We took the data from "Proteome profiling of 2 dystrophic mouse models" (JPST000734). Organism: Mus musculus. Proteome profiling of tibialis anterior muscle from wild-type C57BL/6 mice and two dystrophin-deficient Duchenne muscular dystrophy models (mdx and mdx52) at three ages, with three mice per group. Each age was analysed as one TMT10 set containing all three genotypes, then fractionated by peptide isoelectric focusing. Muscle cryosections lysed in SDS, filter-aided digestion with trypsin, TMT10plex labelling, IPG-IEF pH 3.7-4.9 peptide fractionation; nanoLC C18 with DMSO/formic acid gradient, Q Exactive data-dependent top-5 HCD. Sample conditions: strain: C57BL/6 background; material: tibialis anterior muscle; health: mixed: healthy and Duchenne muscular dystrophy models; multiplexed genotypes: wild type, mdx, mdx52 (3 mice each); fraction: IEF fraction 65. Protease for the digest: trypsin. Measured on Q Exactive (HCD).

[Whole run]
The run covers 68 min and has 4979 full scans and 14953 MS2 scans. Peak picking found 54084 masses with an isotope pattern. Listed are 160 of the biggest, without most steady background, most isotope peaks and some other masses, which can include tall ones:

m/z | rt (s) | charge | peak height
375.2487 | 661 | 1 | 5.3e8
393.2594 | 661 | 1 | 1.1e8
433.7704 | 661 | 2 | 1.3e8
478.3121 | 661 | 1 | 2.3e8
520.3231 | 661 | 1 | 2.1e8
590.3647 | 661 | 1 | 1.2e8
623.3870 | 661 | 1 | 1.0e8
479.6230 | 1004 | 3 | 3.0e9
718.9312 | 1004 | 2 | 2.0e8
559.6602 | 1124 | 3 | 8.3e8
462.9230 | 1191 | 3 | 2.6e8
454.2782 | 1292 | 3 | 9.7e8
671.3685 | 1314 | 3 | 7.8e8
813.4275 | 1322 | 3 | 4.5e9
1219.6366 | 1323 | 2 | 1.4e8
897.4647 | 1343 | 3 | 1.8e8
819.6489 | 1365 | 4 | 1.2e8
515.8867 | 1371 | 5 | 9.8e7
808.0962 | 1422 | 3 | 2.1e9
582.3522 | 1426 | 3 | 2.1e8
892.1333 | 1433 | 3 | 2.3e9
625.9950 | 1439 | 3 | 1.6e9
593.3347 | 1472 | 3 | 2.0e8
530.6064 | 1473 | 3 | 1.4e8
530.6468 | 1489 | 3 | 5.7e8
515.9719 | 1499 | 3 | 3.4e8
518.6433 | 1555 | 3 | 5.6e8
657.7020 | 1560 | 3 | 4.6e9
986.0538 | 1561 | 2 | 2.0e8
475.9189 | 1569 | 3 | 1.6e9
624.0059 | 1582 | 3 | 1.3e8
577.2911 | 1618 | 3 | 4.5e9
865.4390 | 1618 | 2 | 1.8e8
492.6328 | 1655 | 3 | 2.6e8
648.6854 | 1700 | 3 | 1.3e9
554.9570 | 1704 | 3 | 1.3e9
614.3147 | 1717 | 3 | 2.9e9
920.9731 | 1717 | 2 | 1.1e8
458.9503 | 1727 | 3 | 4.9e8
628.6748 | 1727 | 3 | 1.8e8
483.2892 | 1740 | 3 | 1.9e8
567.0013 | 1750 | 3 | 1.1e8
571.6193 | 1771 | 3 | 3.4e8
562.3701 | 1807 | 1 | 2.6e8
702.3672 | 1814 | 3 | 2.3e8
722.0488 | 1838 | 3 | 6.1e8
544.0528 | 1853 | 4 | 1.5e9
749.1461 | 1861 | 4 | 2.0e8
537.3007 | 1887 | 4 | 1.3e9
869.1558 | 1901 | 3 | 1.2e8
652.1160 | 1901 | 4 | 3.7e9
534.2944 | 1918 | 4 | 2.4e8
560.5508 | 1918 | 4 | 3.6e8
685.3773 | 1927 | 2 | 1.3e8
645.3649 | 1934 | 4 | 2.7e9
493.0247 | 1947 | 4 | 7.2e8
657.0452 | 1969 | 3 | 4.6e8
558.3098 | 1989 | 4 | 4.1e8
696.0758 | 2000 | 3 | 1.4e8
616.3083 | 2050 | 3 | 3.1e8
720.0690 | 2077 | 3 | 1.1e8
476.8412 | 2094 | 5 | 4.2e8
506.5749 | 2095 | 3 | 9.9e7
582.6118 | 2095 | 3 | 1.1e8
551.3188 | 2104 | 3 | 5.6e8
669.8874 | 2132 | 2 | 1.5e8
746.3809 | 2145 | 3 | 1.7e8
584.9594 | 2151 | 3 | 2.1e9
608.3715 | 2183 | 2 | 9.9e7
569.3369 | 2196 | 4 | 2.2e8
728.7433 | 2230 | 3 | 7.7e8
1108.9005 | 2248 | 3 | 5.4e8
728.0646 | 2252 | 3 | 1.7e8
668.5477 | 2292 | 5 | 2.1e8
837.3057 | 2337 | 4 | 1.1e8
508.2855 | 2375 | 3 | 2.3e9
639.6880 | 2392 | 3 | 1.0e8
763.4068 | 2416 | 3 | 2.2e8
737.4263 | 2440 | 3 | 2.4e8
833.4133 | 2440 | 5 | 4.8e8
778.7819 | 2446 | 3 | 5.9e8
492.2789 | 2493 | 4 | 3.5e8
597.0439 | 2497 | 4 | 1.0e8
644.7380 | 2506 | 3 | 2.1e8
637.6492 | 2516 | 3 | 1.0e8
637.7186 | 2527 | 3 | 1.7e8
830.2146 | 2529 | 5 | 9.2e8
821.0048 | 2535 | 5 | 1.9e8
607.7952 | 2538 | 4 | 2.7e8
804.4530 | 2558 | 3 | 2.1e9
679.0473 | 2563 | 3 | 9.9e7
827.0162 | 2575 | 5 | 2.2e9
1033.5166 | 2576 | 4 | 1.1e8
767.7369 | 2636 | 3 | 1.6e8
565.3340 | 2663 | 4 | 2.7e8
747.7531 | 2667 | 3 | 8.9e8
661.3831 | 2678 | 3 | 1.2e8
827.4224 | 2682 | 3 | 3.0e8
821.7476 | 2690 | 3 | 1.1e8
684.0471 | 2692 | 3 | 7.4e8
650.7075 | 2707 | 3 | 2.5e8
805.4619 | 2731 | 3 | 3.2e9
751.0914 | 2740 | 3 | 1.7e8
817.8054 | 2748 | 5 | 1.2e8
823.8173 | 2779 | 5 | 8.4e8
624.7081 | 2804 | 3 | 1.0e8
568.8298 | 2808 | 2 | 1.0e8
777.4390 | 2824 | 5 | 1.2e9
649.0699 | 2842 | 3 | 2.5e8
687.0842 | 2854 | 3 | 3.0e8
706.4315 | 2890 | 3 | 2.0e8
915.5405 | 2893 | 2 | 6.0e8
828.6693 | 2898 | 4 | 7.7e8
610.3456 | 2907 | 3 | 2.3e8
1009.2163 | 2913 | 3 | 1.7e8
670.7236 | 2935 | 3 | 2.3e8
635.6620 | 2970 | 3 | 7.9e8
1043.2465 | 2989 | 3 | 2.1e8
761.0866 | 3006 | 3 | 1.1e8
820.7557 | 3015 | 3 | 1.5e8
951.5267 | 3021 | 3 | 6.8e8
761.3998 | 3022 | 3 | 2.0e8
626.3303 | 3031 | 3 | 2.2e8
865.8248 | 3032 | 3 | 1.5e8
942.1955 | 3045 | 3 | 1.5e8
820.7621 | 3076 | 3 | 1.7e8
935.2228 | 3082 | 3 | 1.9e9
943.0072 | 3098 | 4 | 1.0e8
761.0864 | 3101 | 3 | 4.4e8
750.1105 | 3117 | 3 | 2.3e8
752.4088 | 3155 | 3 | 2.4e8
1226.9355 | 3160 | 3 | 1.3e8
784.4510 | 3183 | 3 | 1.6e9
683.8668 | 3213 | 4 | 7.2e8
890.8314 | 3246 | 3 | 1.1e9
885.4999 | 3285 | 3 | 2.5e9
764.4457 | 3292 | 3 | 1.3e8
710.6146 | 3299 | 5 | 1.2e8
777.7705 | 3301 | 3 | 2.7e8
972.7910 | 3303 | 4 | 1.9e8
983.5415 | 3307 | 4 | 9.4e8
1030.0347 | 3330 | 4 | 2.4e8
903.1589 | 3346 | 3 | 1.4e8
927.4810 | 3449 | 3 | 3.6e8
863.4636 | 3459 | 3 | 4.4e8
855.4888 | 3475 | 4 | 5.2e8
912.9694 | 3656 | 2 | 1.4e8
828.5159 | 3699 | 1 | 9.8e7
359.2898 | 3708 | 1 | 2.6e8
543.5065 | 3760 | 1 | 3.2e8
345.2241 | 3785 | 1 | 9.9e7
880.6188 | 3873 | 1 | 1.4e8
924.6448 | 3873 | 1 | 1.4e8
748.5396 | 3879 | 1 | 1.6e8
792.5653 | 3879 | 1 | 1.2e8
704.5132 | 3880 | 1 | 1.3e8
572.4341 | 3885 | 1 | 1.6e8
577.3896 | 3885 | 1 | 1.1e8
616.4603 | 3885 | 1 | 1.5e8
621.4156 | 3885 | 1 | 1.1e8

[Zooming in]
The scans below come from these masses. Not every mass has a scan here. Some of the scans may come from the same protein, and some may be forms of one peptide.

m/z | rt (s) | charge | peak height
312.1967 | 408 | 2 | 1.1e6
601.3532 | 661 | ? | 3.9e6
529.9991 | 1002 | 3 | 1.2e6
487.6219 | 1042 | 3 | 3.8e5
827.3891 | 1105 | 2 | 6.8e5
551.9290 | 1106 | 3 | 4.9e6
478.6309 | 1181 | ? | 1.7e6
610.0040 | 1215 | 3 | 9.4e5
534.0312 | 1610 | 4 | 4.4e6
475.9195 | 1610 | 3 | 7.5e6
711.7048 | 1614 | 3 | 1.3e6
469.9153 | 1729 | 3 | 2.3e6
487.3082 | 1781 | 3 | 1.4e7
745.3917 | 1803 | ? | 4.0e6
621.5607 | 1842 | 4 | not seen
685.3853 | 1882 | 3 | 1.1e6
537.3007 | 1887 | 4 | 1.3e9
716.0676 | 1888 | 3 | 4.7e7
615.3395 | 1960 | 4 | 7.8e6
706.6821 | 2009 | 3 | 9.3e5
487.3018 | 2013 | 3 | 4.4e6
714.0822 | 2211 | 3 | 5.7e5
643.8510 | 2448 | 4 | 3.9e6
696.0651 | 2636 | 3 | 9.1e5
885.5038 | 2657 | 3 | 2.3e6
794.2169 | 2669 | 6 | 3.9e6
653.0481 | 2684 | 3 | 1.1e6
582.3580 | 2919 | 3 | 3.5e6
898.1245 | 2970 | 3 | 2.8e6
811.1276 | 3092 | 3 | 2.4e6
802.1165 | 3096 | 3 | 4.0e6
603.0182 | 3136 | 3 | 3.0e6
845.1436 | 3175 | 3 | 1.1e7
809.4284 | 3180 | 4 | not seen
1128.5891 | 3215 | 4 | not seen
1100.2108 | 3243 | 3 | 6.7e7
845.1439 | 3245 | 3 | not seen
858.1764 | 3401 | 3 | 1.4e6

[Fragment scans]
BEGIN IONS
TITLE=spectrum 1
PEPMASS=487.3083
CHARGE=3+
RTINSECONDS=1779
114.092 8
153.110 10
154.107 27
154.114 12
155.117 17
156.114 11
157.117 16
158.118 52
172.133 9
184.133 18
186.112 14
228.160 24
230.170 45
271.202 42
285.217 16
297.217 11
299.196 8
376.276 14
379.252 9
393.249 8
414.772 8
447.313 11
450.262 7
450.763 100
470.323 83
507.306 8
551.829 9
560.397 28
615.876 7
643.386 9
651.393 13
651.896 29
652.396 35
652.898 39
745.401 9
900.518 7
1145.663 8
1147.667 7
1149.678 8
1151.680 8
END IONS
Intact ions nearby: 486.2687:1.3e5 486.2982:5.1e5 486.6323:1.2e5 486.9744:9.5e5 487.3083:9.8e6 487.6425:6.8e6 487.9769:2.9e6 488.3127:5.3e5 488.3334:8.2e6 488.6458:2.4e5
Possible identities:
1. [+229.1629]-TK[+229.1629]D[-18.0106]DLAK[+229.1629], 70%
2. [+229.1629]-T[-18.0106]K[+229.1629]DDLAK[+229.1629], 10%
3. [+229.1629]-TK[+229.1629]DD[-18.0106]LAK[+229.1629], 5%
These differ only in where the modification sits.
Ions assigned under the best match: intact tag (230.170) | y1 (376.276) | b3++ (393.249) | y2 (447.313) | b4++ (450.763) | b5++ (507.306) | y3 (560.397) | b4 (900.518)

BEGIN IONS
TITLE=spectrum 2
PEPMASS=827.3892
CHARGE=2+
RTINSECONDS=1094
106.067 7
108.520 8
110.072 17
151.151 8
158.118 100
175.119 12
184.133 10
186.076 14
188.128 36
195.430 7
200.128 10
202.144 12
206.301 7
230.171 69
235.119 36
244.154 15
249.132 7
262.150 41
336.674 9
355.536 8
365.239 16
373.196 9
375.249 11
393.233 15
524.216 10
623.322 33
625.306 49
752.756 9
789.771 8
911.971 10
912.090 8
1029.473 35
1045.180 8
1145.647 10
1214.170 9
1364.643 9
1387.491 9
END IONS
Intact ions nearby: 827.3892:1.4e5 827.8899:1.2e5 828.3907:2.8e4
Possible identities:
1. [+229.1629]-YTEYNEPHESR, 99%
Ions assigned: imm H (110.072) | y1 (175.119) | intact tag (230.171) | y2 (262.150) | a1 (365.239) | b1 (393.233) | b3 (623.322) | y5 (625.306) | b6 (1029.473)

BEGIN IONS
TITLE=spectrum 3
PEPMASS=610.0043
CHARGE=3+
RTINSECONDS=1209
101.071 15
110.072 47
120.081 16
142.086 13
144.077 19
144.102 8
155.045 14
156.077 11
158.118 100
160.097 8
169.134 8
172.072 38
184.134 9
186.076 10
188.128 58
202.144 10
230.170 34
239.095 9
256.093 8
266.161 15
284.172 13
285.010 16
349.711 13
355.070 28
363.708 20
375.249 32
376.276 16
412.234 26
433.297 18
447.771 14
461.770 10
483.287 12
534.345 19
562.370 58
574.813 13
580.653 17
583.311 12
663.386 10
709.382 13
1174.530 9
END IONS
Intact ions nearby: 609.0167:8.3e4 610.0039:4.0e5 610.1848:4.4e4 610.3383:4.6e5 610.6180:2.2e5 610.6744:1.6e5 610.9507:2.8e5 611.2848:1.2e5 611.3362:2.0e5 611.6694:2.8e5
Possible identities:
1. [+229.1629]-RGGPEPVQDETGK[+229.1629], 99%
Ions assigned: imm Q (101.071) | intact tag (230.170) | b5++ (363.708) | y1 (376.276) | b6++ (412.234) | y2 (433.297) | b7++ (461.770) | b3-NH3 (483.287) | y3 (534.345) | b9++ (583.311) | y4 (663.386) | b5-NH3 (709.382)

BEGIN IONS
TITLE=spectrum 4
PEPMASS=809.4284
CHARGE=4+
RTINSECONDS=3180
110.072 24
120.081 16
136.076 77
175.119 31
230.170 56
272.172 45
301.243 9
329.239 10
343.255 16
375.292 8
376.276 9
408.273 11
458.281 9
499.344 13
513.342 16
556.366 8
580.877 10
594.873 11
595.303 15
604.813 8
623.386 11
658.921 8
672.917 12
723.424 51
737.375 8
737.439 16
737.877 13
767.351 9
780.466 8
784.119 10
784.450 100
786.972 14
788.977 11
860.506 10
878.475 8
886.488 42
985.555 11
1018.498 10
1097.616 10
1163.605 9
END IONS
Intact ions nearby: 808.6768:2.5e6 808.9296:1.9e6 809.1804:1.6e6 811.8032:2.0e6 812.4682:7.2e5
Possible identities:
1. [+229.1629]-LPPGEYVLVPSTFEPHK[+229.1629]DGDFC[+57.0215]IR at M+3, 90%
Ions assigned: imm H (110.072) | imm F (120.081) | imm Y (136.076) | y1 (175.119) | intact tag (230.170) | b1 (343.255) | y4 (595.303) | b5 (723.424) | y10++ (737.375) | y10++ isotope (737.877) | y6 (767.351) | b17+++ (784.119) | b17+++ isotope (784.450) | b6 (886.488) | b7 (985.555)

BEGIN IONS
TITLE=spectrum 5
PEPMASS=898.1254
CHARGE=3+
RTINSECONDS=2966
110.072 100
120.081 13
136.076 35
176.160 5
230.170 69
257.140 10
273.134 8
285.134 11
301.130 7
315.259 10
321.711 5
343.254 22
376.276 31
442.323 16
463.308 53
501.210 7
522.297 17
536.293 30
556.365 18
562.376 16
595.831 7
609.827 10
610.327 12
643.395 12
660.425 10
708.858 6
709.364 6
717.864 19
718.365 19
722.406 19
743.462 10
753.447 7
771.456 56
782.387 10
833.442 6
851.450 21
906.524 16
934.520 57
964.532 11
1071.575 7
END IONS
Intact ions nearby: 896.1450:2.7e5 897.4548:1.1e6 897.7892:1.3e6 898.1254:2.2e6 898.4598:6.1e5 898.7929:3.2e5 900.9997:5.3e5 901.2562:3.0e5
Possible identities:
1. [+229.1629]-LVNSQYHFTDEYLEC[+57.0215]VSK[+229.1629] at M+2, 99%
Ions assigned: imm H (110.072) | imm F (120.081) | imm Y (136.076) | intact tag (230.170) | internal HF-CO (257.140) | internal YH-CO (273.134) | internal HF (285.134) | internal YH (301.130) | a1 (315.259) | b1 (343.254) | y1 (376.276) | b2 (442.323) | y2 (463.308) | internal HFTD (501.210) | b7++ (536.293) | b3 (556.365) | y3 (562.376) | b8++ (609.827) | b8++ isotope (610.327) | b4 (643.395) | b10-H2O++ (708.858) | b10-H2O++ isotope (709.364) | b10++ (717.864) | b10++ isotope (718.365) | y4 (722.406) | a5 (743.462) | b5-H2O (753.447) | b5 (771.456) | b11++ (782.387) | y5-H2O (833.442) | y5 (851.450) | a6 (906.524) | b6 (934.520) | y6 (964.532) | b7 (1071.575)

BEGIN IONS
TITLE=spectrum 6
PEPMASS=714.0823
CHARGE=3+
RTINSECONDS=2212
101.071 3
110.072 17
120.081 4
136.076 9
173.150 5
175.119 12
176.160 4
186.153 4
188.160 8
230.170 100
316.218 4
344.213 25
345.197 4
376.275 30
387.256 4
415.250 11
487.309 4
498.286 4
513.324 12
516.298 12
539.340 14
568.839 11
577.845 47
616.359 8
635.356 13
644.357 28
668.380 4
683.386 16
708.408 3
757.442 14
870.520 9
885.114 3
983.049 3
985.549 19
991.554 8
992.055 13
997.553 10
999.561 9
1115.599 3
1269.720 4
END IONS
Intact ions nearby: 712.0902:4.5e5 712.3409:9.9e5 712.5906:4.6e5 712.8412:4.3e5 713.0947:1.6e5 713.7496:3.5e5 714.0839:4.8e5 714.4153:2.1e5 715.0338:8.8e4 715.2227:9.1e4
Possible identities:
1. [+229.1629]-NATQILN[+0.9840]EK[+229.1629]EYK[+229.1629] at M+1, 90%
Ions assigned: imm Q (101.071) | imm Y (136.076) | intact tag (230.170) | a1 (316.218) | b1 (344.213) | y1 (376.275) | a2 (387.256) | b2 (415.250) | internal EK[+229.1629] (487.309) | b3-H2O (498.286) | y4++ (513.324) | b3 (516.298) | y2 (539.340) | y5-H2O++ (568.839) | y5++ (577.845) | a4 (616.359) | y6++ (635.356) | b4 (644.357) | y3 (668.380) | y7-NH3++ (683.386) | b5 (757.442) | b6 (870.520) | b7 (985.549) | y6 (1269.720)

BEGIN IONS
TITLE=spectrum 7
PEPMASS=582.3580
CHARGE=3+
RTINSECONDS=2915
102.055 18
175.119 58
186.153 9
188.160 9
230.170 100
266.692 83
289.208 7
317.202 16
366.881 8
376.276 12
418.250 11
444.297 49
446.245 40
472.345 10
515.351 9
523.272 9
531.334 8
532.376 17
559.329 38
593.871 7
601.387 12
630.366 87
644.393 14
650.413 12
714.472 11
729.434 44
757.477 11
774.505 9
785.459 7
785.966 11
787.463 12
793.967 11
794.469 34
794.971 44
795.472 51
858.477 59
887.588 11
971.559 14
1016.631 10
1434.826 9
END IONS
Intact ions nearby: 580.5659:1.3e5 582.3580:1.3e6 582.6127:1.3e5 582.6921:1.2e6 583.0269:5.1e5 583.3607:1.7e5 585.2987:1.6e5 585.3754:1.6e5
Possible identities:
1. [+229.1629]-VSLAEEIEK[+229.1629]LR, 85%
Ions assigned: imm E (102.055) | y1 (175.119) | intact tag (230.170) | y5++ (444.297) | b5 (729.434) | y4-NH3 (757.477) | y4 (774.505) | b6 (858.477) | y5 (887.588) | b7 (971.559) | y6 (1016.631)

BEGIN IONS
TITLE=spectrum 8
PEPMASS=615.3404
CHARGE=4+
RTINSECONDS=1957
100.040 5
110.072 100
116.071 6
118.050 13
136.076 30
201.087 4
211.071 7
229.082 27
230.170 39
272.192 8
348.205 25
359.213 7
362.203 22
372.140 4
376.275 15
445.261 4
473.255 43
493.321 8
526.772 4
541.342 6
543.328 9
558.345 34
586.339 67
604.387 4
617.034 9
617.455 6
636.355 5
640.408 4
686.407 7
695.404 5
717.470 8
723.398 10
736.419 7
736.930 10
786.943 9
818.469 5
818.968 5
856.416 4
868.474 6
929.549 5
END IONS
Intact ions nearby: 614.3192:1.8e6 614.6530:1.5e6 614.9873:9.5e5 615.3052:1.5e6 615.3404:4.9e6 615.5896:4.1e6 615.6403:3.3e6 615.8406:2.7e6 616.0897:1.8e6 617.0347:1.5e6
Possible identities:
1. [+229.1629]-ENLHYTTVADRPDIK[+100.0160]K[+229.1629], 90%
Ions assigned: imm H (110.072) | imm Y (136.076) | intact tag (230.170) | b1 (359.213) | b4++ (362.203) | y1 (376.275) | a2 (445.261) | b2 (473.255) | y6++ (543.328) | a3 (558.345) | b3 (586.339) | y2 (604.387) | y8++ (636.355) | a4 (695.404) | y3 (717.470) | b4 (723.398) | y10++ (736.419) | y11++ (786.943) | y12++ (868.474) | y5 (929.549)

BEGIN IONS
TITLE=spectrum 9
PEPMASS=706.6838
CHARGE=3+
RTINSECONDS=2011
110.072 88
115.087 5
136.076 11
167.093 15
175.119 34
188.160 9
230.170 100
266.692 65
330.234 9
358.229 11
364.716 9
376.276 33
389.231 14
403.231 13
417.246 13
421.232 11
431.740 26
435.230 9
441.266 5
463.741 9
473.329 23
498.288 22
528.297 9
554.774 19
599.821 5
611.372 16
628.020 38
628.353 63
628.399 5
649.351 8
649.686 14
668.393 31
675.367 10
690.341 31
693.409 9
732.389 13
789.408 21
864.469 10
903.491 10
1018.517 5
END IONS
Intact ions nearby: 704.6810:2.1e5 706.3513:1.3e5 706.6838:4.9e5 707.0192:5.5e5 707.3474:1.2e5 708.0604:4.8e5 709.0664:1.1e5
Possible identities:
1. [+229.1629]-M[+15.9949]GAGLGHGMDRVGSEIER at M+1, 85%
Ions assigned: imm H (110.072) | y1 (175.119) | intact tag (230.170) | y3 (417.246) | b7++ (435.230) | b3-CH4SO (441.266) | b8++ (463.741) | b4-CH4SO (498.288) | b5-CH4SO (611.372) | b6-CH4SO (668.393) | b5 (675.367) | y6 (690.341) | b6 (732.389) | y7 (789.408)

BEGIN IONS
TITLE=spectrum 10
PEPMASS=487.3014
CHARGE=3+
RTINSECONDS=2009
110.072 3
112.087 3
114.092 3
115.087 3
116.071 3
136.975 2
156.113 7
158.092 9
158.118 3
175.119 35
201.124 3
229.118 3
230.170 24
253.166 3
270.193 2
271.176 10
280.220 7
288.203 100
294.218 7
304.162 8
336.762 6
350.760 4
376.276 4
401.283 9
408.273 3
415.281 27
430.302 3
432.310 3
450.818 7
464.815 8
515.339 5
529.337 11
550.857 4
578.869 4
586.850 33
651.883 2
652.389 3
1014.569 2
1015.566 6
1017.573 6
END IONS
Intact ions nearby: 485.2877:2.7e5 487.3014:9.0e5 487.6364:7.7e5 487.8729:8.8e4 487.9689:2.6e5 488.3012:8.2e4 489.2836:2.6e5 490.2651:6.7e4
Possible identities:
1. [+229.1629]-K[+229.1629]IEVEDLR, 99%
Ions assigned: imm R-NH3 (112.087) | y1-NH3 (158.092) | y1 (175.119) | internal EV-CO (201.124) | internal EV (229.118) | intact tag (230.170) | y2-H2O (270.193) | y2-NH3 (271.176) | y2 (288.203) | b1++ (294.218) | b2++ (350.760) | b3++ (415.281) | b4++ (464.815) | b5++ (529.337) | b6++ (586.850)

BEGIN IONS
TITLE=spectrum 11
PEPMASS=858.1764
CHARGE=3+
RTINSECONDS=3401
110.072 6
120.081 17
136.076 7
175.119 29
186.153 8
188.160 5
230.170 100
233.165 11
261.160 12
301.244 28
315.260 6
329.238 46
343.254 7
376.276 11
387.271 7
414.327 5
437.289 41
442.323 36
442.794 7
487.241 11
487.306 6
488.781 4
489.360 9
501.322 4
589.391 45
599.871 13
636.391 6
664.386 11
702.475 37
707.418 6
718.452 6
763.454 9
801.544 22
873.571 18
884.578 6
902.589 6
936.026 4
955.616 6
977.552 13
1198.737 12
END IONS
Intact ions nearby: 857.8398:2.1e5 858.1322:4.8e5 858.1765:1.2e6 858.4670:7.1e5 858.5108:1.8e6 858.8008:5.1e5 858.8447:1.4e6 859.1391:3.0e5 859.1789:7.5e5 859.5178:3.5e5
Possible identities:
1. [+229.1629]-VIFIVTAGETNPLDK[+229.1629]EVLR, 99%
Ions assigned: imm F (120.081) | y1 (175.119) | intact tag (230.170) | internal IF-CO (233.165) | internal IF (261.160) | a1 (301.244) | b1 (329.238) | y3 (387.271) | a2 (414.327) | y5++ (437.289) | b2 (442.323) | internal K[+229.1629]E (487.306) | b3 (589.391) | y8++ (599.871) | b4 (702.475) | y10++ (707.418) | b5 (801.544) | y5 (873.571) | b6-H2O (884.578) | b6 (902.589) | y15++ (936.026) | b7-H2O (955.616) | y8 (1198.737)

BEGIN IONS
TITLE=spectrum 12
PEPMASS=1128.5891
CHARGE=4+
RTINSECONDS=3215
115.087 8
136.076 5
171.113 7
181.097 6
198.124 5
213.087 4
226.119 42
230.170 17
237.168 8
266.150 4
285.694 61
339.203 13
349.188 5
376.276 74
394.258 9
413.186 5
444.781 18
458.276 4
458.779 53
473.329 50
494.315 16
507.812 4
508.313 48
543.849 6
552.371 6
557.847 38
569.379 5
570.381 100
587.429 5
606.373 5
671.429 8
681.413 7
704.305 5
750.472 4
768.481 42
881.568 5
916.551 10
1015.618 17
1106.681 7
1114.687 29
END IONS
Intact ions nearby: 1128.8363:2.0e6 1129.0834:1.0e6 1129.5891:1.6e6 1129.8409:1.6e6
Possible identities:
1. [+229.1629]-K[+229.1629]AEEVVPPAM[+15.9949]YQFSQYVC[+57.0215]QQTGLEM[+15.9949]PQLPTPPK[+229.1629], 90%
Ions assigned: imm Y (136.076) | internal GL (171.113) | internal PQ-CO (198.124) | internal PQ (226.119) | intact tag (230.170) | y2++ (237.168) | internal PPA (266.150) | y3++ (285.694) | internal PQL (339.203) | y1 (376.276) | b3++ (394.258) | internal PPAM[+15.9949] (413.186) | b4++ (458.779) | y2 (473.329) | b5++ (508.313) | y3-H2O (552.371) | b6++ (557.847) | y3 (570.381) | b1 (587.429) | b7++ (606.373) | y4 (671.429) | b9-H2O++ (681.413) | internal PPAM[+15.9949]YQ (704.305) | y5-H2O (750.472) | y5 (768.481) | y6 (881.568) | b4 (916.551) | b5 (1015.618) | y8 (1106.681) | b6 (1114.687)

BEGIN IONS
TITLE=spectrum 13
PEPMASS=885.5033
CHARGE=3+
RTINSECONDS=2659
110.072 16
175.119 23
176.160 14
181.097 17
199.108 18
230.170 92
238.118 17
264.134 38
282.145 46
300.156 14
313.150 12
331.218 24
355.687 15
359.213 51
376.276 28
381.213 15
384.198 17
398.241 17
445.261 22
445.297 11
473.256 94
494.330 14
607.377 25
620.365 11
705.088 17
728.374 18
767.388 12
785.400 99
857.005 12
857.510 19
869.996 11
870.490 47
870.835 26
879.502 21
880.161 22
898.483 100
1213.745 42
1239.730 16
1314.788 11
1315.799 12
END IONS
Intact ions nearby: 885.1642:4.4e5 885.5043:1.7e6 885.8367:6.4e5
Possible identities:
1. [+229.1629]-ENPGTGIPTTVTPEIERVK[+229.1629]R at M+2, 80%
Ions assigned: y1 (175.119) | intact tag (230.170) | internal PTT-H2O (282.145) | internal PTT (300.156) | internal PGTG (313.150) | a1 (331.218) | b1 (359.213) | a2 (445.261) | b2 (473.256) | b5 (728.374) | b6-H2O (767.388) | b6 (785.400) | a7 (870.490) | b7 (898.483)

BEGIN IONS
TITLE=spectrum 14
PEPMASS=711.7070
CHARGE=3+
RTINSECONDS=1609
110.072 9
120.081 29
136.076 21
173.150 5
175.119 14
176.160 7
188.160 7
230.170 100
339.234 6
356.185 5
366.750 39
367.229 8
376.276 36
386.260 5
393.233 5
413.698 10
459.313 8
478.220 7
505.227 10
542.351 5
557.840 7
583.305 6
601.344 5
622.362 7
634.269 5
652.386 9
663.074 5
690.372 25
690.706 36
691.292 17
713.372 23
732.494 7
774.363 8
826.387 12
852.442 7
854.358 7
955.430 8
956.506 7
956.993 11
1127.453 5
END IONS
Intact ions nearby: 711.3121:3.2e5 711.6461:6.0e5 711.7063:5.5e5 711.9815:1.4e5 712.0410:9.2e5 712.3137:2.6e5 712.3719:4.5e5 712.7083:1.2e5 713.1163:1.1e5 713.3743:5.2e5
Possible identities:
1. [+229.1629]-HSEQDELM[+15.9949]ADISK[+229.1629]R, 99%
Ions assigned: imm H (110.072) | y1 (175.119) | intact tag (230.170) | a1 (339.234) | b4++ (356.185) | y4++ (366.750) | b1 (367.229) | b5++ (413.698) | b6++ (478.220) | b3 (583.305) | prec-CH4SO+++ (690.372) | prec-CH4SO+++ isotope (690.706) | y4 (732.494) | b5 (826.387) | b6 (955.430)

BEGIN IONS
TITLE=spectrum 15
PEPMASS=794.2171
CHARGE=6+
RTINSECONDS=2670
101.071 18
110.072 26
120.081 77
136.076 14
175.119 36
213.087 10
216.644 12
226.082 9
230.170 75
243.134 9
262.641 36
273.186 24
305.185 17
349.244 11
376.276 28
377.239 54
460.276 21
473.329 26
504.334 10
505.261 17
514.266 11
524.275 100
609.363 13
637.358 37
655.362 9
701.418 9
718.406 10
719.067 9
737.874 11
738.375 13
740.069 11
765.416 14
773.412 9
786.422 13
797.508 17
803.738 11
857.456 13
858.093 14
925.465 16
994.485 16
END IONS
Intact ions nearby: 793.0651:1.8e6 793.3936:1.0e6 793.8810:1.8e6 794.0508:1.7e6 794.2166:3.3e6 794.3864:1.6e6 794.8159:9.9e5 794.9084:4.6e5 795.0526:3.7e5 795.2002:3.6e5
Possible identities:
1. [+229.1629]-FM[+15.9949]IQGGDFSNQNGTGGESIYGEK[+229.1629]FEDENFHYK[+229.1629]HDR at M+3, 65%
2. [+229.1629]-FM[+15.9949]IQGGDFSNQN[+0.9840]GTGGESIYGEK[+229.1629]FEDENFHYK[+229.1629]HDR at M+2, 20%
Either deamidation, or the instrument picked a heavier isotope.
Ions assigned under the best match: imm Q (101.071) | imm H (110.072) | imm F (120.081) | imm Y (136.076) | y1 (175.119) | intact tag (230.170) | a1 (349.244) | b1 (377.239) | b2-CH4SO (460.276) | b2 (524.275) | a3 (609.363) | b3 (637.358) | b4-CH4SO (701.418) | y9++ (737.874) | y9++ isotope (738.375) | b4 (765.416) | internal YK[+229.1629]HD (773.412) | y15+++ (803.738) | y16+++ (858.093) | b7 (994.485)

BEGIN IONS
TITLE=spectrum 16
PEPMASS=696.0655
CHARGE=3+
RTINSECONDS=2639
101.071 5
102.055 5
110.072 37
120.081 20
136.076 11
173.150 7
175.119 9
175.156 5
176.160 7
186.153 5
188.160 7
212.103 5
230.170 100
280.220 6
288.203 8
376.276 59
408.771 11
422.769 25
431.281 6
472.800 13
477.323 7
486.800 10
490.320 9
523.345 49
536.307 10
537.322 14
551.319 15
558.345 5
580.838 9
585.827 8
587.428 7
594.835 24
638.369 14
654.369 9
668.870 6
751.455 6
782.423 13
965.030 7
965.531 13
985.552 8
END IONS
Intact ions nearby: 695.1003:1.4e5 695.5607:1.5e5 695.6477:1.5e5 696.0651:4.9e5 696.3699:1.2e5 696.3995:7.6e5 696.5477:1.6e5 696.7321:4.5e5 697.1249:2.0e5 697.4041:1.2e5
Possible identities:
1. [+229.1629]-K[+229.1629]QEQESFLDFK[+229.1629], 99%
Ions assigned: imm Q (101.071) | imm E (102.055) | imm F (120.081) | intact tag (230.170) | y1 (376.276) | b3++ (422.769) | b4++ (486.800) | y2 (523.345) | b5++ (551.319) | b6-H2O++ (585.827) | b1 (587.428) | b6++ (594.835) | y3 (638.369) | y4 (751.455) | b9++ (782.423) | y6 (985.552)

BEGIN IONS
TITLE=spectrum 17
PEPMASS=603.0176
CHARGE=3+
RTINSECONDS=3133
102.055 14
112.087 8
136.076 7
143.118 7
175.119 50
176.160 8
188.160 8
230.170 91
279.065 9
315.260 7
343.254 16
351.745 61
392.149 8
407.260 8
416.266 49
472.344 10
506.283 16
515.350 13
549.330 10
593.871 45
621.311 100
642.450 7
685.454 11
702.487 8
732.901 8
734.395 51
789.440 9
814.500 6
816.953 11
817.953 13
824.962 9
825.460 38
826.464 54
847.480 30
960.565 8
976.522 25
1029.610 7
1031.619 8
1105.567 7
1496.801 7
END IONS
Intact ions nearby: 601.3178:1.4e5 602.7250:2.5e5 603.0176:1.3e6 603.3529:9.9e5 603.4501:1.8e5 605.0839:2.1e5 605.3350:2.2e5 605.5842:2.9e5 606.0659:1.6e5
Possible identities:
1. [+229.1629]-LM[+31.9898]DLLEEGLK[+229.1629]R, 90%
Ions assigned: imm E (102.055) | imm R-NH3 (112.087) | y1 (175.119) | intact tag (230.170) | internal M[+31.9898]D (279.065) | a1 (315.260) | b1 (343.254) | y4++ (351.745) | internal M[+31.9898]DL (392.149) | y5-H2O++ (407.260) | y5++ (416.266) | b2 (506.283) | y2-NH3 (515.350) | y8++ (593.871) | b3 (621.311) | y4-NH3 (685.454) | y4 (702.487) | y10++ (732.901) | b4 (734.395) | y5-NH3 (814.500) | b5 (847.480) | y6 (960.565) | b6 (976.522) | b7 (1105.567)

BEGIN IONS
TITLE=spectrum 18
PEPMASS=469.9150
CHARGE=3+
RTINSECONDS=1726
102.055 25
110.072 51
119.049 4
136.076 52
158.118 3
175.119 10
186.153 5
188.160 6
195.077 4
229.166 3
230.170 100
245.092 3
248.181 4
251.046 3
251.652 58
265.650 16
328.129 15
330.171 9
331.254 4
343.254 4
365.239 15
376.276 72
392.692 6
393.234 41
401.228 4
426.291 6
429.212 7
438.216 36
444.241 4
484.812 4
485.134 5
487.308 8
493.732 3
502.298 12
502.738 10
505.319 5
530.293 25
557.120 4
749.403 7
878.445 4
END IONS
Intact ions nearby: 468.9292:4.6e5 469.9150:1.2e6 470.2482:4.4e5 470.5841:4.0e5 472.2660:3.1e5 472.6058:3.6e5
Possible identities:
1. [+229.1629]-YHED[-18.0106]FEK[+229.1629], 85%
Ions assigned: imm E (102.055) | imm H (110.072) | imm Y (136.076) | intact tag (230.170) | internal D[-18.0106]F (245.092) | b2++ (265.650) | b3++ (330.171) | a1 (365.239) | y1 (376.276) | b1 (393.234) | y2-H2O (487.308) | a2 (502.298) | y2 (505.319) | b2 (530.293) | y4 (749.403) | y5 (878.445)

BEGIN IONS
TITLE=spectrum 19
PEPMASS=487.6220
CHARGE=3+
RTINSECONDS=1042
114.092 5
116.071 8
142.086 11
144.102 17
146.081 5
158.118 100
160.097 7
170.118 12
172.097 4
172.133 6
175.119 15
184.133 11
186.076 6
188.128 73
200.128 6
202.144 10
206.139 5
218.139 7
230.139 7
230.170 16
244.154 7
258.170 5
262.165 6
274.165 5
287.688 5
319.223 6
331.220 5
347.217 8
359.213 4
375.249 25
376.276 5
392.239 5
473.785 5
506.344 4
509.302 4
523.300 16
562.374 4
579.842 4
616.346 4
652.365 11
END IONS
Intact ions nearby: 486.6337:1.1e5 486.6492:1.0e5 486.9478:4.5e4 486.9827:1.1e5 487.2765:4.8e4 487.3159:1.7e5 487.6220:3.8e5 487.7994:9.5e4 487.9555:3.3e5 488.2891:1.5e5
Possible identities:
1. [+229.1629]-EK[+229.1629]EEAIQR, 85%
Ions assigned: y1 (175.119) | intact tag (230.170) | y4++ (244.154) | a1 (331.220) | b1 (359.213) | b5++ (523.300) | b6++ (579.842) | y5 (616.346)

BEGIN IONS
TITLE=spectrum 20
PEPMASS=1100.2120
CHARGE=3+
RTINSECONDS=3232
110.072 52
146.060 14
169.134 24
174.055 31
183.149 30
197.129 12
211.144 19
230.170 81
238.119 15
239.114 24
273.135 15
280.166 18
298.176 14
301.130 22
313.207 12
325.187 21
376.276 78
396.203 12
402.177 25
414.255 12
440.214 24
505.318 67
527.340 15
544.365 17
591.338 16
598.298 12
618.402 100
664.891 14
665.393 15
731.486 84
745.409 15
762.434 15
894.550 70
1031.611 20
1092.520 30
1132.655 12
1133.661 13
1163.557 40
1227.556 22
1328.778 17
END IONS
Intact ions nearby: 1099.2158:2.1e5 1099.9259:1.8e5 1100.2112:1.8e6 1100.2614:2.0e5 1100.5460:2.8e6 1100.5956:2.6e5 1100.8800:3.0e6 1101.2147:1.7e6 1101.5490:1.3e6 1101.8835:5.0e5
Possible identities: no confident match

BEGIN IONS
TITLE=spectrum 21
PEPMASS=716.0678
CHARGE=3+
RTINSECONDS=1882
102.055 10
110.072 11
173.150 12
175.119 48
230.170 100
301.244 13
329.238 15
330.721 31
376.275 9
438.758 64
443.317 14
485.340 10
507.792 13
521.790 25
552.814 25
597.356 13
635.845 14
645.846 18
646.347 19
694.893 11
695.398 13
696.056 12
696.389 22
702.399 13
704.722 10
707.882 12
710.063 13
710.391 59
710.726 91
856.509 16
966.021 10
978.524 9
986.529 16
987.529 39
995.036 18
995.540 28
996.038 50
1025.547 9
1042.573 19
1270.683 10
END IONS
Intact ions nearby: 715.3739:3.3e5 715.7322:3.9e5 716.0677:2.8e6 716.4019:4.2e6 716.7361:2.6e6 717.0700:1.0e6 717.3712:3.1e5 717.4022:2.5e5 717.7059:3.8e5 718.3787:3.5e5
Possible identities:
1. [+229.1629]-VRELEGEVESEQK[+229.1629]R, 99%
Ions assigned: imm E (102.055) | y1 (175.119) | intact tag (230.170) | a1 (301.244) | b1 (329.238) | y3++ (330.721) | y5++ (438.758) | b2 (485.340) | b7++ (521.790) | y7++ (552.814) | b3-NH3 (597.356) | b9++ (635.845) | y9++ (645.846) | y9++ isotope (646.347) | internal SEQK[+229.1629] (702.399) | prec-H2O+++ (710.063) | prec-NH3+++ (710.391) | prec-NH3+++ isotope (710.726) | b5 (856.509) | b7-NH3 (1025.547) | b7 (1042.573) | b9 (1270.683)

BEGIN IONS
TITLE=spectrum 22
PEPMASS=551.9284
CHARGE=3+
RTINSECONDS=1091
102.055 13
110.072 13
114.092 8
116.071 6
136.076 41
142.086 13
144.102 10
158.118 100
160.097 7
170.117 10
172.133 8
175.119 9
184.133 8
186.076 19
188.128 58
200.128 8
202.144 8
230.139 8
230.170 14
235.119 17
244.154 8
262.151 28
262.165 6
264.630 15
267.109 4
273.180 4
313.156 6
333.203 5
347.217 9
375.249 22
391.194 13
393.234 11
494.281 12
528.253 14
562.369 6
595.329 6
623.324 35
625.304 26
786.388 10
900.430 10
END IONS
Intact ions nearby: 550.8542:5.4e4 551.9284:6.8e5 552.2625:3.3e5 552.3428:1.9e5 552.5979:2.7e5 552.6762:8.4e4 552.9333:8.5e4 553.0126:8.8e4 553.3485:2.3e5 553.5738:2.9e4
Same neutral mass as scan 2, at another charge and at about the same time. Shared peaks include that scan's b1, b3, y1, y2 and y5.
Possible identities:
1. [+229.1629]-YTEYNEPHESR, 99%
Ions assigned: imm E (102.055) | imm H (110.072) | imm Y (136.076) | y1 (175.119) | intact tag (230.170) | y2 (262.151) | y4++ (264.630) | y5++ (313.156) | y3 (391.194) | b1 (393.234) | b2 (494.281) | y4 (528.253) | a3 (595.329) | b3 (623.324) | y5 (625.304) | b4 (786.388) | b5 (900.430)

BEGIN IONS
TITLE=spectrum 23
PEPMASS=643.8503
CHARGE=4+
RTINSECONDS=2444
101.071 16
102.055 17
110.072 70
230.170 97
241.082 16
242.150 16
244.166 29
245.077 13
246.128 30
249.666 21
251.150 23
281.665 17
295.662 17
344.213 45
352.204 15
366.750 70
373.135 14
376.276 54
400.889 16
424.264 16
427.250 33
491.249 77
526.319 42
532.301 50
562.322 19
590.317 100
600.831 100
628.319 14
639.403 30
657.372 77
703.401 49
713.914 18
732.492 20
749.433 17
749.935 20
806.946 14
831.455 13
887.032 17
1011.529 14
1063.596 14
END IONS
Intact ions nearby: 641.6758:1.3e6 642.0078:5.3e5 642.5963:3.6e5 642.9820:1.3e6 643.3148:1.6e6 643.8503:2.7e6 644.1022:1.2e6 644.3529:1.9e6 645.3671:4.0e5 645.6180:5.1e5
Possible identities:
1. [+229.1629]-NM[+15.9949]VLQEDAILHSEDSLRK[+229.1629], 99%
Ions assigned: imm Q (101.071) | imm E (102.055) | imm H (110.072) | intact tag (230.170) | internal LQ (242.150) | internal ED (245.077) | internal LH (251.150) | b1 (344.213) | y4++ (366.750) | internal QED (373.135) | y1 (376.276) | y8+++ (400.889) | y5++ (424.264) | b2-CH4SO (427.250) | b2 (491.249) | b3-CH4SO (526.319) | y7++ (532.301) | a3 (562.322) | b3 (590.317) | y8++ (600.831) | b4-CH4SO (639.403) | y9++ (657.372) | b4 (703.401) | y10++ (713.914) | y4 (732.492) | y11++ (749.433) | y11++ isotope (749.935) | y12++ (806.946) | b5 (831.455) | b7-CH4SO (1011.529) | y7 (1063.596)

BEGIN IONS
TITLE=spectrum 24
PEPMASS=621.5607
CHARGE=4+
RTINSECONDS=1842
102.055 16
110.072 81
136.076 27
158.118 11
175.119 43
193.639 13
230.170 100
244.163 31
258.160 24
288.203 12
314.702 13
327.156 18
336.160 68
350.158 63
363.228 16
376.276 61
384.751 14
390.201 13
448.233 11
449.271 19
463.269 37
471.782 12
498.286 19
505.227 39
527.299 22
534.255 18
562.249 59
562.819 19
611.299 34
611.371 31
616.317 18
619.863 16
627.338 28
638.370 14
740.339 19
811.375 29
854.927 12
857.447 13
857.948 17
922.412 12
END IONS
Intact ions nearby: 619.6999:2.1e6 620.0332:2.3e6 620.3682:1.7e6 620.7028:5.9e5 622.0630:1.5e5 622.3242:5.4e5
Possible identities:
1. [+229.1629]-C[+57.0215]N[+0.9840]GHASEC[+57.0215]VK[+229.1629]NEFDK[+229.1629], 99%
Ions assigned: imm E (102.055) | imm H (110.072) | intact tag (230.170) | b4++ (350.158) | y1 (376.276) | b1 (390.201) | b2 (505.227) | a3 (534.255) | b3 (562.249) | y6++ (619.863) | y3 (638.370) | y10++ (857.447) | y10++ isotope (857.948)

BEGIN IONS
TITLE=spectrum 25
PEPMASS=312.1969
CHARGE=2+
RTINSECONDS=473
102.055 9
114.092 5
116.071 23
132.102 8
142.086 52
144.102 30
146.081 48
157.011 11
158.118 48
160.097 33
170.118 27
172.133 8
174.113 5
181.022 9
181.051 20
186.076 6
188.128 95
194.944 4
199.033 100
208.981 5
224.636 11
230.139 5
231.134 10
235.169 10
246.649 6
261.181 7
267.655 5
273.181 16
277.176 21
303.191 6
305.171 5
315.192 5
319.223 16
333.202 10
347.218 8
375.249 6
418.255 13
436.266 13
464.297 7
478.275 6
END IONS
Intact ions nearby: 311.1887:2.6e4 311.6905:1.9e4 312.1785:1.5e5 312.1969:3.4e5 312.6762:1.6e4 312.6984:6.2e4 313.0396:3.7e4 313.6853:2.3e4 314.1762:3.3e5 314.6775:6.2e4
Possible identities: no confident match

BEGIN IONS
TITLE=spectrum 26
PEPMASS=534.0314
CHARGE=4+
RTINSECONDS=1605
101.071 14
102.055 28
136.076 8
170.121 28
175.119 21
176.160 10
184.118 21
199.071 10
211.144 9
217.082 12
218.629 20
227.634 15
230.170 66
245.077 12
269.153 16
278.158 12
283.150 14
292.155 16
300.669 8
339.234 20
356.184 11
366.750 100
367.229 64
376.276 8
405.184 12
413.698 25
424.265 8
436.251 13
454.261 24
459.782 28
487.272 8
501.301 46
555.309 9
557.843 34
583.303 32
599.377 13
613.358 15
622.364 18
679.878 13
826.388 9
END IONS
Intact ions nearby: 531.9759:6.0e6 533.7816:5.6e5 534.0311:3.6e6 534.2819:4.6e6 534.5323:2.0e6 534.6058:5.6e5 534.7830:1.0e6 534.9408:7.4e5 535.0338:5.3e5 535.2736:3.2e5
The same neutral mass as scan 14, at another charge and at about the same time. Recurring here: that scan's b1, b3, b4++, b5, b5++, y1 and y4++.
Possible identities:
1. [+229.1629]-HSEQDELM[+15.9949]ADISK[+229.1629]R, 99%
Ions assigned: imm Q (101.071) | imm E (102.055) | y1 (175.119) | b1++ (184.118) | internal SE-H2O (199.071) | internal SE (217.082) | b2-H2O++ (218.629) | b2++ (227.634) | intact tag (230.170) | internal DE (245.077) | b3-H2O++ (283.150) | b3++ (292.155) | a1 (339.234) | b4++ (356.184) | y4++ (366.750) | b1 (367.229) | b5-NH3++ (405.184) | b5++ (413.698) | y5++ (424.265) | b2-H2O (436.251) | b2 (454.261) | y6++ (459.782) | a3 (555.309) | b3 (583.303) | b5 (826.388)

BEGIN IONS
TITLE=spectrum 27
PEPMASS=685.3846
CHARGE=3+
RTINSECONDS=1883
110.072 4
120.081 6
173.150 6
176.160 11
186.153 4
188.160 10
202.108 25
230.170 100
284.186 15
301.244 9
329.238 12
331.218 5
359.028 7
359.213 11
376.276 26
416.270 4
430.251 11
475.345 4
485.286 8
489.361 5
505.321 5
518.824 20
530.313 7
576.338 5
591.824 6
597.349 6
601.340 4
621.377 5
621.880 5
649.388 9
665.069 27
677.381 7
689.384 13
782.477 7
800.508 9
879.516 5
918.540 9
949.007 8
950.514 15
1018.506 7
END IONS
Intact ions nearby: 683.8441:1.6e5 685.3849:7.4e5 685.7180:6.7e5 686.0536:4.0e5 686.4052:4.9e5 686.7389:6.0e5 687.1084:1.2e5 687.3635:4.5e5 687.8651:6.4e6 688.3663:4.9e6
Possible identities:
1. [+229.1629]-VSGGFPEDSSK[+229.1629]EK[+229.1629], 99%
Ions assigned: imm F (120.081) | intact tag (230.170) | a1 (301.244) | b1 (329.238) | y1 (376.276) | b2 (416.270) | y2 (505.321) | y5++ (518.824) | b4 (530.313) | y6++ (576.338) | a5 (649.388) | b5 (677.381) | y8++ (689.384) | b8 (1018.506)

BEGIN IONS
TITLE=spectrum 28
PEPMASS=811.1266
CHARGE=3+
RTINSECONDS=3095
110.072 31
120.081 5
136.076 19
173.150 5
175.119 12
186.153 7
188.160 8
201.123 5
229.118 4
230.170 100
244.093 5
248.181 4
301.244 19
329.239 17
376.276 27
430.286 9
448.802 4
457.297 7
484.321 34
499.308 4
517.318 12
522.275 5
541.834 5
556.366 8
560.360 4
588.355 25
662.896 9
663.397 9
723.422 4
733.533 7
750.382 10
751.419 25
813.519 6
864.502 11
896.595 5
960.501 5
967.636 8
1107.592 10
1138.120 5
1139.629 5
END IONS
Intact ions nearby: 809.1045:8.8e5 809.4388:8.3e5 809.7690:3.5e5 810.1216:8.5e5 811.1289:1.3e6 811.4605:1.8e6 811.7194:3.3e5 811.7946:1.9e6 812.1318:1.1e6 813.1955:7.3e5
Possible identities:
1. [+229.1629]-VTSAYLQDIEN[+0.9840]AYK[+229.1629]K[+229.1629], 99%
Ions assigned: imm Y (136.076) | internal DI-CO (201.123) | internal DI (229.118) | intact tag (230.170) | internal QD (244.093) | a1 (301.244) | b1 (329.239) | y1 (376.276) | b2 (430.286) | y3++ (448.802) | y4++ (484.321) | b3-H2O (499.308) | b3 (517.318) | y5++ (541.834) | a4 (560.360) | b4 (588.355) | y7++ (662.896) | y7++ isotope (663.397) | a5 (723.422) | y2 (733.533) | b5 (751.419) | b6 (864.502) | y3 (896.595) | y4 (967.636) | b8 (1107.592)

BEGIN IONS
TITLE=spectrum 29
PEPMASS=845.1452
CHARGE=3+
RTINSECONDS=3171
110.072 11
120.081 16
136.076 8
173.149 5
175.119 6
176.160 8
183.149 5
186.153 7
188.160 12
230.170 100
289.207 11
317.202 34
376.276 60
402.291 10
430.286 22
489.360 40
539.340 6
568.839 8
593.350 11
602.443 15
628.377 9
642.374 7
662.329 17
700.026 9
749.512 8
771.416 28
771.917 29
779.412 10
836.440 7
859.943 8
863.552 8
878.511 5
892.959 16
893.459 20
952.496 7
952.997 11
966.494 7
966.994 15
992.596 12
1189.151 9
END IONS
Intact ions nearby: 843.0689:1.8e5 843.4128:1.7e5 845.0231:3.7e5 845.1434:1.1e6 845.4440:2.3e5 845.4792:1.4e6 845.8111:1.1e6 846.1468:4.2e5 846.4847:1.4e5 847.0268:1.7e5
Possible identities:
1. [+229.1629]-SIYGEK[+229.1629]FE[+14.0157]DENFILK[+229.1629], 70%
2. [+229.1629]-SIYGEK[+229.1629]FED[+14.0157]ENFILK[+229.1629], 20%
These differ only in where the modification sits.
Ions assigned under the best match: imm F (120.081) | imm Y (136.076) | intact tag (230.170) | a1 (289.207) | b1 (317.202) | y1 (376.276) | a2 (402.291) | b2 (430.286) | y2 (489.360) | b6++ (568.839) | b3 (593.350) | y3 (602.443) | b7++ (642.374) | y4 (749.512) | b9++ (771.416) | b9++ isotope (771.917) | b5 (779.412) | y5 (863.552) | b11++ (892.959) | b11++ isotope (893.459) | b12++ (966.494) | b12++ isotope (966.994) | y6 (992.596)

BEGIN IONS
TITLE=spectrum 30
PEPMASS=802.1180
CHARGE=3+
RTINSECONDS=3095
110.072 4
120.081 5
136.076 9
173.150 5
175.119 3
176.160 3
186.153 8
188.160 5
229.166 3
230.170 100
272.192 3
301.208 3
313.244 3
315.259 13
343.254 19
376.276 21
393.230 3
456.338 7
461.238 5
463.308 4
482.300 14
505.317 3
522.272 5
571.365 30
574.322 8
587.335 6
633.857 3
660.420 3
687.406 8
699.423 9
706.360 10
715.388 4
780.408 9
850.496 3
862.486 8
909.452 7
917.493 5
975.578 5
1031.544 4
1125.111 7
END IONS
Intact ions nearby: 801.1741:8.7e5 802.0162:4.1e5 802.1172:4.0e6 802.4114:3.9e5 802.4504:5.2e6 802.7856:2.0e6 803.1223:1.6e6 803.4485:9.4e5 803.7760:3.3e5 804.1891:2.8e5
Possible identities:
1. [+229.1629]-ILDQYLYK[+229.1629]EGW[+31.9898]EK[+229.1629], 90%
Ions assigned: imm Y (136.076) | intact tag (230.170) | a1 (315.259) | b1 (343.254) | y1 (376.276) | b2 (456.338) | y2 (505.317) | b3 (571.365) | y6++ (633.857) | b4 (699.423) | y3-NH3 (706.360) | y7++ (715.388) | y4 (780.408) | b5 (862.486) | y5 (909.452) | y10++ (917.493) | b6 (975.578) | y12++ (1031.544)

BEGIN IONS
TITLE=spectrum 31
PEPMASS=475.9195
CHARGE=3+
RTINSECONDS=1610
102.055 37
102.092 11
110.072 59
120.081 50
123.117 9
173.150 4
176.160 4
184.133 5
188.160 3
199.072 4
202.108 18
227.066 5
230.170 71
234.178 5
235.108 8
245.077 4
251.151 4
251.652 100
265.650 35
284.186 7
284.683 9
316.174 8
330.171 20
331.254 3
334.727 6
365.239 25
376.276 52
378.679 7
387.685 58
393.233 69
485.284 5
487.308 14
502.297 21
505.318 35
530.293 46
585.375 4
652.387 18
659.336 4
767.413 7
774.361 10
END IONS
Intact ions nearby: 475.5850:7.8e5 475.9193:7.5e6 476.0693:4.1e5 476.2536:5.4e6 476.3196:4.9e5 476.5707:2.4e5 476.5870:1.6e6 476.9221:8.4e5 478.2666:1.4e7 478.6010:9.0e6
Compared with scan 18, this peptide measures about 18.01 Da heavier. Shared peaks include scan 18's b1, b2, b2++, b3++, y1 and y2. Moved by the same mass: scan 18's y4 to 767.413.
Possible identities:
1. [+229.1629]-YHEDFEK[+229.1629], 99%
Ions assigned: imm E (102.055) | imm H (110.072) | imm F (120.081) | internal ED-H2O (227.066) | intact tag (230.170) | internal ED (245.077) | b2++ (265.650) | b3++ (330.171) | a1 (365.239) | y1 (376.276) | b4-H2O++ (378.679) | b4++ (387.685) | b1 (393.233) | y2-H2O (487.308) | a2 (502.297) | y2 (505.318) | b2 (530.293) | y3 (652.387) | b3 (659.336) | y4 (767.413) | b4 (774.361)

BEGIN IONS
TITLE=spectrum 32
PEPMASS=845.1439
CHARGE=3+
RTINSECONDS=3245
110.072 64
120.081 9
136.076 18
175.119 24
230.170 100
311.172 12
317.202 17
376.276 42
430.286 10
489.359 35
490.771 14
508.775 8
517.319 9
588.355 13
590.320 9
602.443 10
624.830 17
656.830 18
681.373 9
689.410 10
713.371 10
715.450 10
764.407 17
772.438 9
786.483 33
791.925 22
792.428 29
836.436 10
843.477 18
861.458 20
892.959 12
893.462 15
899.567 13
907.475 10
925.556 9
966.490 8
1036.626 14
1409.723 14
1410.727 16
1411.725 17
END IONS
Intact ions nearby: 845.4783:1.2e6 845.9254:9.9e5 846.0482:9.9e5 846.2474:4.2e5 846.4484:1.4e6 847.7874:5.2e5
Possible identities:
1. [+229.1629]-SIYGEK[+229.1629]FEDE[+14.0157]NFILK[+229.1629], 75%
Ions assigned: imm F (120.081) | imm Y (136.076) | intact tag (230.170) | b1 (317.202) | y1 (376.276) | b2 (430.286) | y2 (489.359) | y3 (602.443) | b9++ (764.407) | b11++ (892.959) | b11++ isotope (893.462) | b12++ (966.490)

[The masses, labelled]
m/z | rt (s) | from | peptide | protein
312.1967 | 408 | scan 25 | unknown | -
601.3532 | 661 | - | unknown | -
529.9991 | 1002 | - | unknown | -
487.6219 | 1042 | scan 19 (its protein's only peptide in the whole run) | [+229.1629]-EK[+229.1629]EEAIQR | Fmnl2 (rests on one peptide)
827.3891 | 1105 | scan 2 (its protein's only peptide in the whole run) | [+229.1629]-YTEYNEPHESR | Mef2a (or a close relative) (rests on one peptide)
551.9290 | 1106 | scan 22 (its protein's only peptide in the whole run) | [+229.1629]-YTEYNEPHESR | Mef2a (or a close relative) (rests on one peptide)
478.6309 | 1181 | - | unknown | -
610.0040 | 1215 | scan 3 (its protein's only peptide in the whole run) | [+229.1629]-RGGPEPVQDETGK[+229.1629] | Sipa1 (rests on one peptide)
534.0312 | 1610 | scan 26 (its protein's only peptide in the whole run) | [+229.1629]-HSEQDELM[+15.9949]ADISK[+229.1629]R | Mia2 (rests on one peptide)
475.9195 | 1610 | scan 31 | [+229.1629]-YHEDFEK[+229.1629] | Neb
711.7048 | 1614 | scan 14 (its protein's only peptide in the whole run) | [+229.1629]-HSEQDELM[+15.9949]ADISK[+229.1629]R | Mia2 (rests on one peptide)
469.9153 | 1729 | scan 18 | [+229.1629]-YHED[-18.0106]FEK[+229.1629] | Neb
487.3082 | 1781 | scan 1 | [+229.1629]-TK[+229.1629]D[-18.0106]DLAK[+229.1629] (site uncertain) | Myh2
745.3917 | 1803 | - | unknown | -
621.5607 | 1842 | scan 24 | [+229.1629]-C[+57.0215]N[+0.9840]GHASEC[+57.0215]VK[+229.1629]NEFDK[+229.1629] | Lamc1
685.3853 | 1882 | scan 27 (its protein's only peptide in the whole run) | [+229.1629]-VSGGFPEDSSK[+229.1629]EK[+229.1629] | Stx7 (rests on one peptide)
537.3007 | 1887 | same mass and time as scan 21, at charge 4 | [+229.1629]-VRELEGEVESEQK[+229.1629]R | Myh2
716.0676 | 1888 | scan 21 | [+229.1629]-VRELEGEVESEQK[+229.1629]R | Myh2
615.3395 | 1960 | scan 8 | [+229.1629]-ENLHYTTVADRPDIK[+100.0160]K[+229.1629] | Neb
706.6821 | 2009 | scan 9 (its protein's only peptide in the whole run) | [+229.1629]-M[+15.9949]GAGLGHGMDRVGSEIER at M+1 | Hnrnpm (rests on one peptide)
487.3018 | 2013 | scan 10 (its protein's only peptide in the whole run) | [+229.1629]-K[+229.1629]IEVEDLR | Ppm1j (rests on one peptide)
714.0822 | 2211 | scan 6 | [+229.1629]-NATQILN[+0.9840]EK[+229.1629]EYK[+229.1629] at M+1 | Neb
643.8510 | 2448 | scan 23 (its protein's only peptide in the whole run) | [+229.1629]-NM[+15.9949]VLQEDAILHSEDSLRK[+229.1629] | Borcs7 (rests on one peptide)
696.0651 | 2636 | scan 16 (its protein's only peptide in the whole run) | [+229.1629]-K[+229.1629]QEQESFLDFK[+229.1629] | Ccpg1 (rests on one peptide)
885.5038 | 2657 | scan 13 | [+229.1629]-ENPGTGIPTTVTPEIERVK[+229.1629]R at M+2 (uncertain) | Neb, if the peptide is right
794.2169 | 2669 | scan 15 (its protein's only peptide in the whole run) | [+229.1629]-FM[+15.9949]IQGGDFSNQNGTGGESIYGEK[+229.1629]FEDENFHYK[+229.1629]HDR at M+3 (uncertain) | Ppid (rests on one peptide)
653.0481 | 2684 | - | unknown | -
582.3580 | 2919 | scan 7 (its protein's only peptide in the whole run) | [+229.1629]-VSLAEEIEK[+229.1629]LR | Ppfia2 (rests on one peptide)
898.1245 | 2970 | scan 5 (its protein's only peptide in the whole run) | [+229.1629]-LVNSQYHFTDEYLEC[+57.0215]VSK[+229.1629] at M+2 | Gpc4 (rests on one peptide)
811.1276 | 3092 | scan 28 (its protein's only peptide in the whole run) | [+229.1629]-VTSAYLQDIEN[+0.9840]AYK[+229.1629]K[+229.1629] | Ndufa10 (rests on one peptide)
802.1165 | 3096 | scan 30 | [+229.1629]-ILDQYLYK[+229.1629]EGW[+31.9898]EK[+229.1629] | Neb
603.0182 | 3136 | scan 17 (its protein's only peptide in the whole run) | [+229.1629]-LM[+31.9898]DLLEEGLK[+229.1629]R | Rars1 (rests on one peptide)
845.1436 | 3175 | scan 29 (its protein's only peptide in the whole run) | [+229.1629]-SIYGEK[+229.1629]FE[+14.0157]DENFILK[+229.1629] (site uncertain) | Ppia (rests on one peptide)
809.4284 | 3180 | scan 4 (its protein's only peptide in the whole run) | [+229.1629]-LPPGEYVLVPSTFEPHK[+229.1629]DGDFC[+57.0215]IR at M+3 | Capn2 (rests on one peptide)
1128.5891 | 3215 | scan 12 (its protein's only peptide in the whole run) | [+229.1629]-K[+229.1629]AEEVVPPAM[+15.9949]YQFSQYVC[+57.0215]QQTGLEM[+15.9949]PQLPTPPK[+229.1629] | Micos13 (rests on one peptide)
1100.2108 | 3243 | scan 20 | unknown | -
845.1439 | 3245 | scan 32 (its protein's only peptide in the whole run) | [+229.1629]-SIYGEK[+229.1629]FEDE[+14.0157]NFILK[+229.1629] (uncertain) | Ppia, if the peptide is right (rests on one peptide)
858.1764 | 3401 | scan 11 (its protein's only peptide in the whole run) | [+229.1629]-VIFIVTAGETNPLDK[+229.1629]EVLR | Col6a5 (rests on one peptide)

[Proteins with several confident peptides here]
- Scans 1 and 21: 2 peptides of Myosin-2 (Myh2, G3UW82). These scans cover residues 866-872 and 1826-1839 of its 1942 residues.
- Scans 6, 8, 18, 30 and 31: 4 peptides of Nebulin (Neb, A0A571BF58). These scans cover residues 4932-4944, 6491-6506, 6760-6771 and 7290-7296 of its 7523 residues. Scan 13 may belong here too.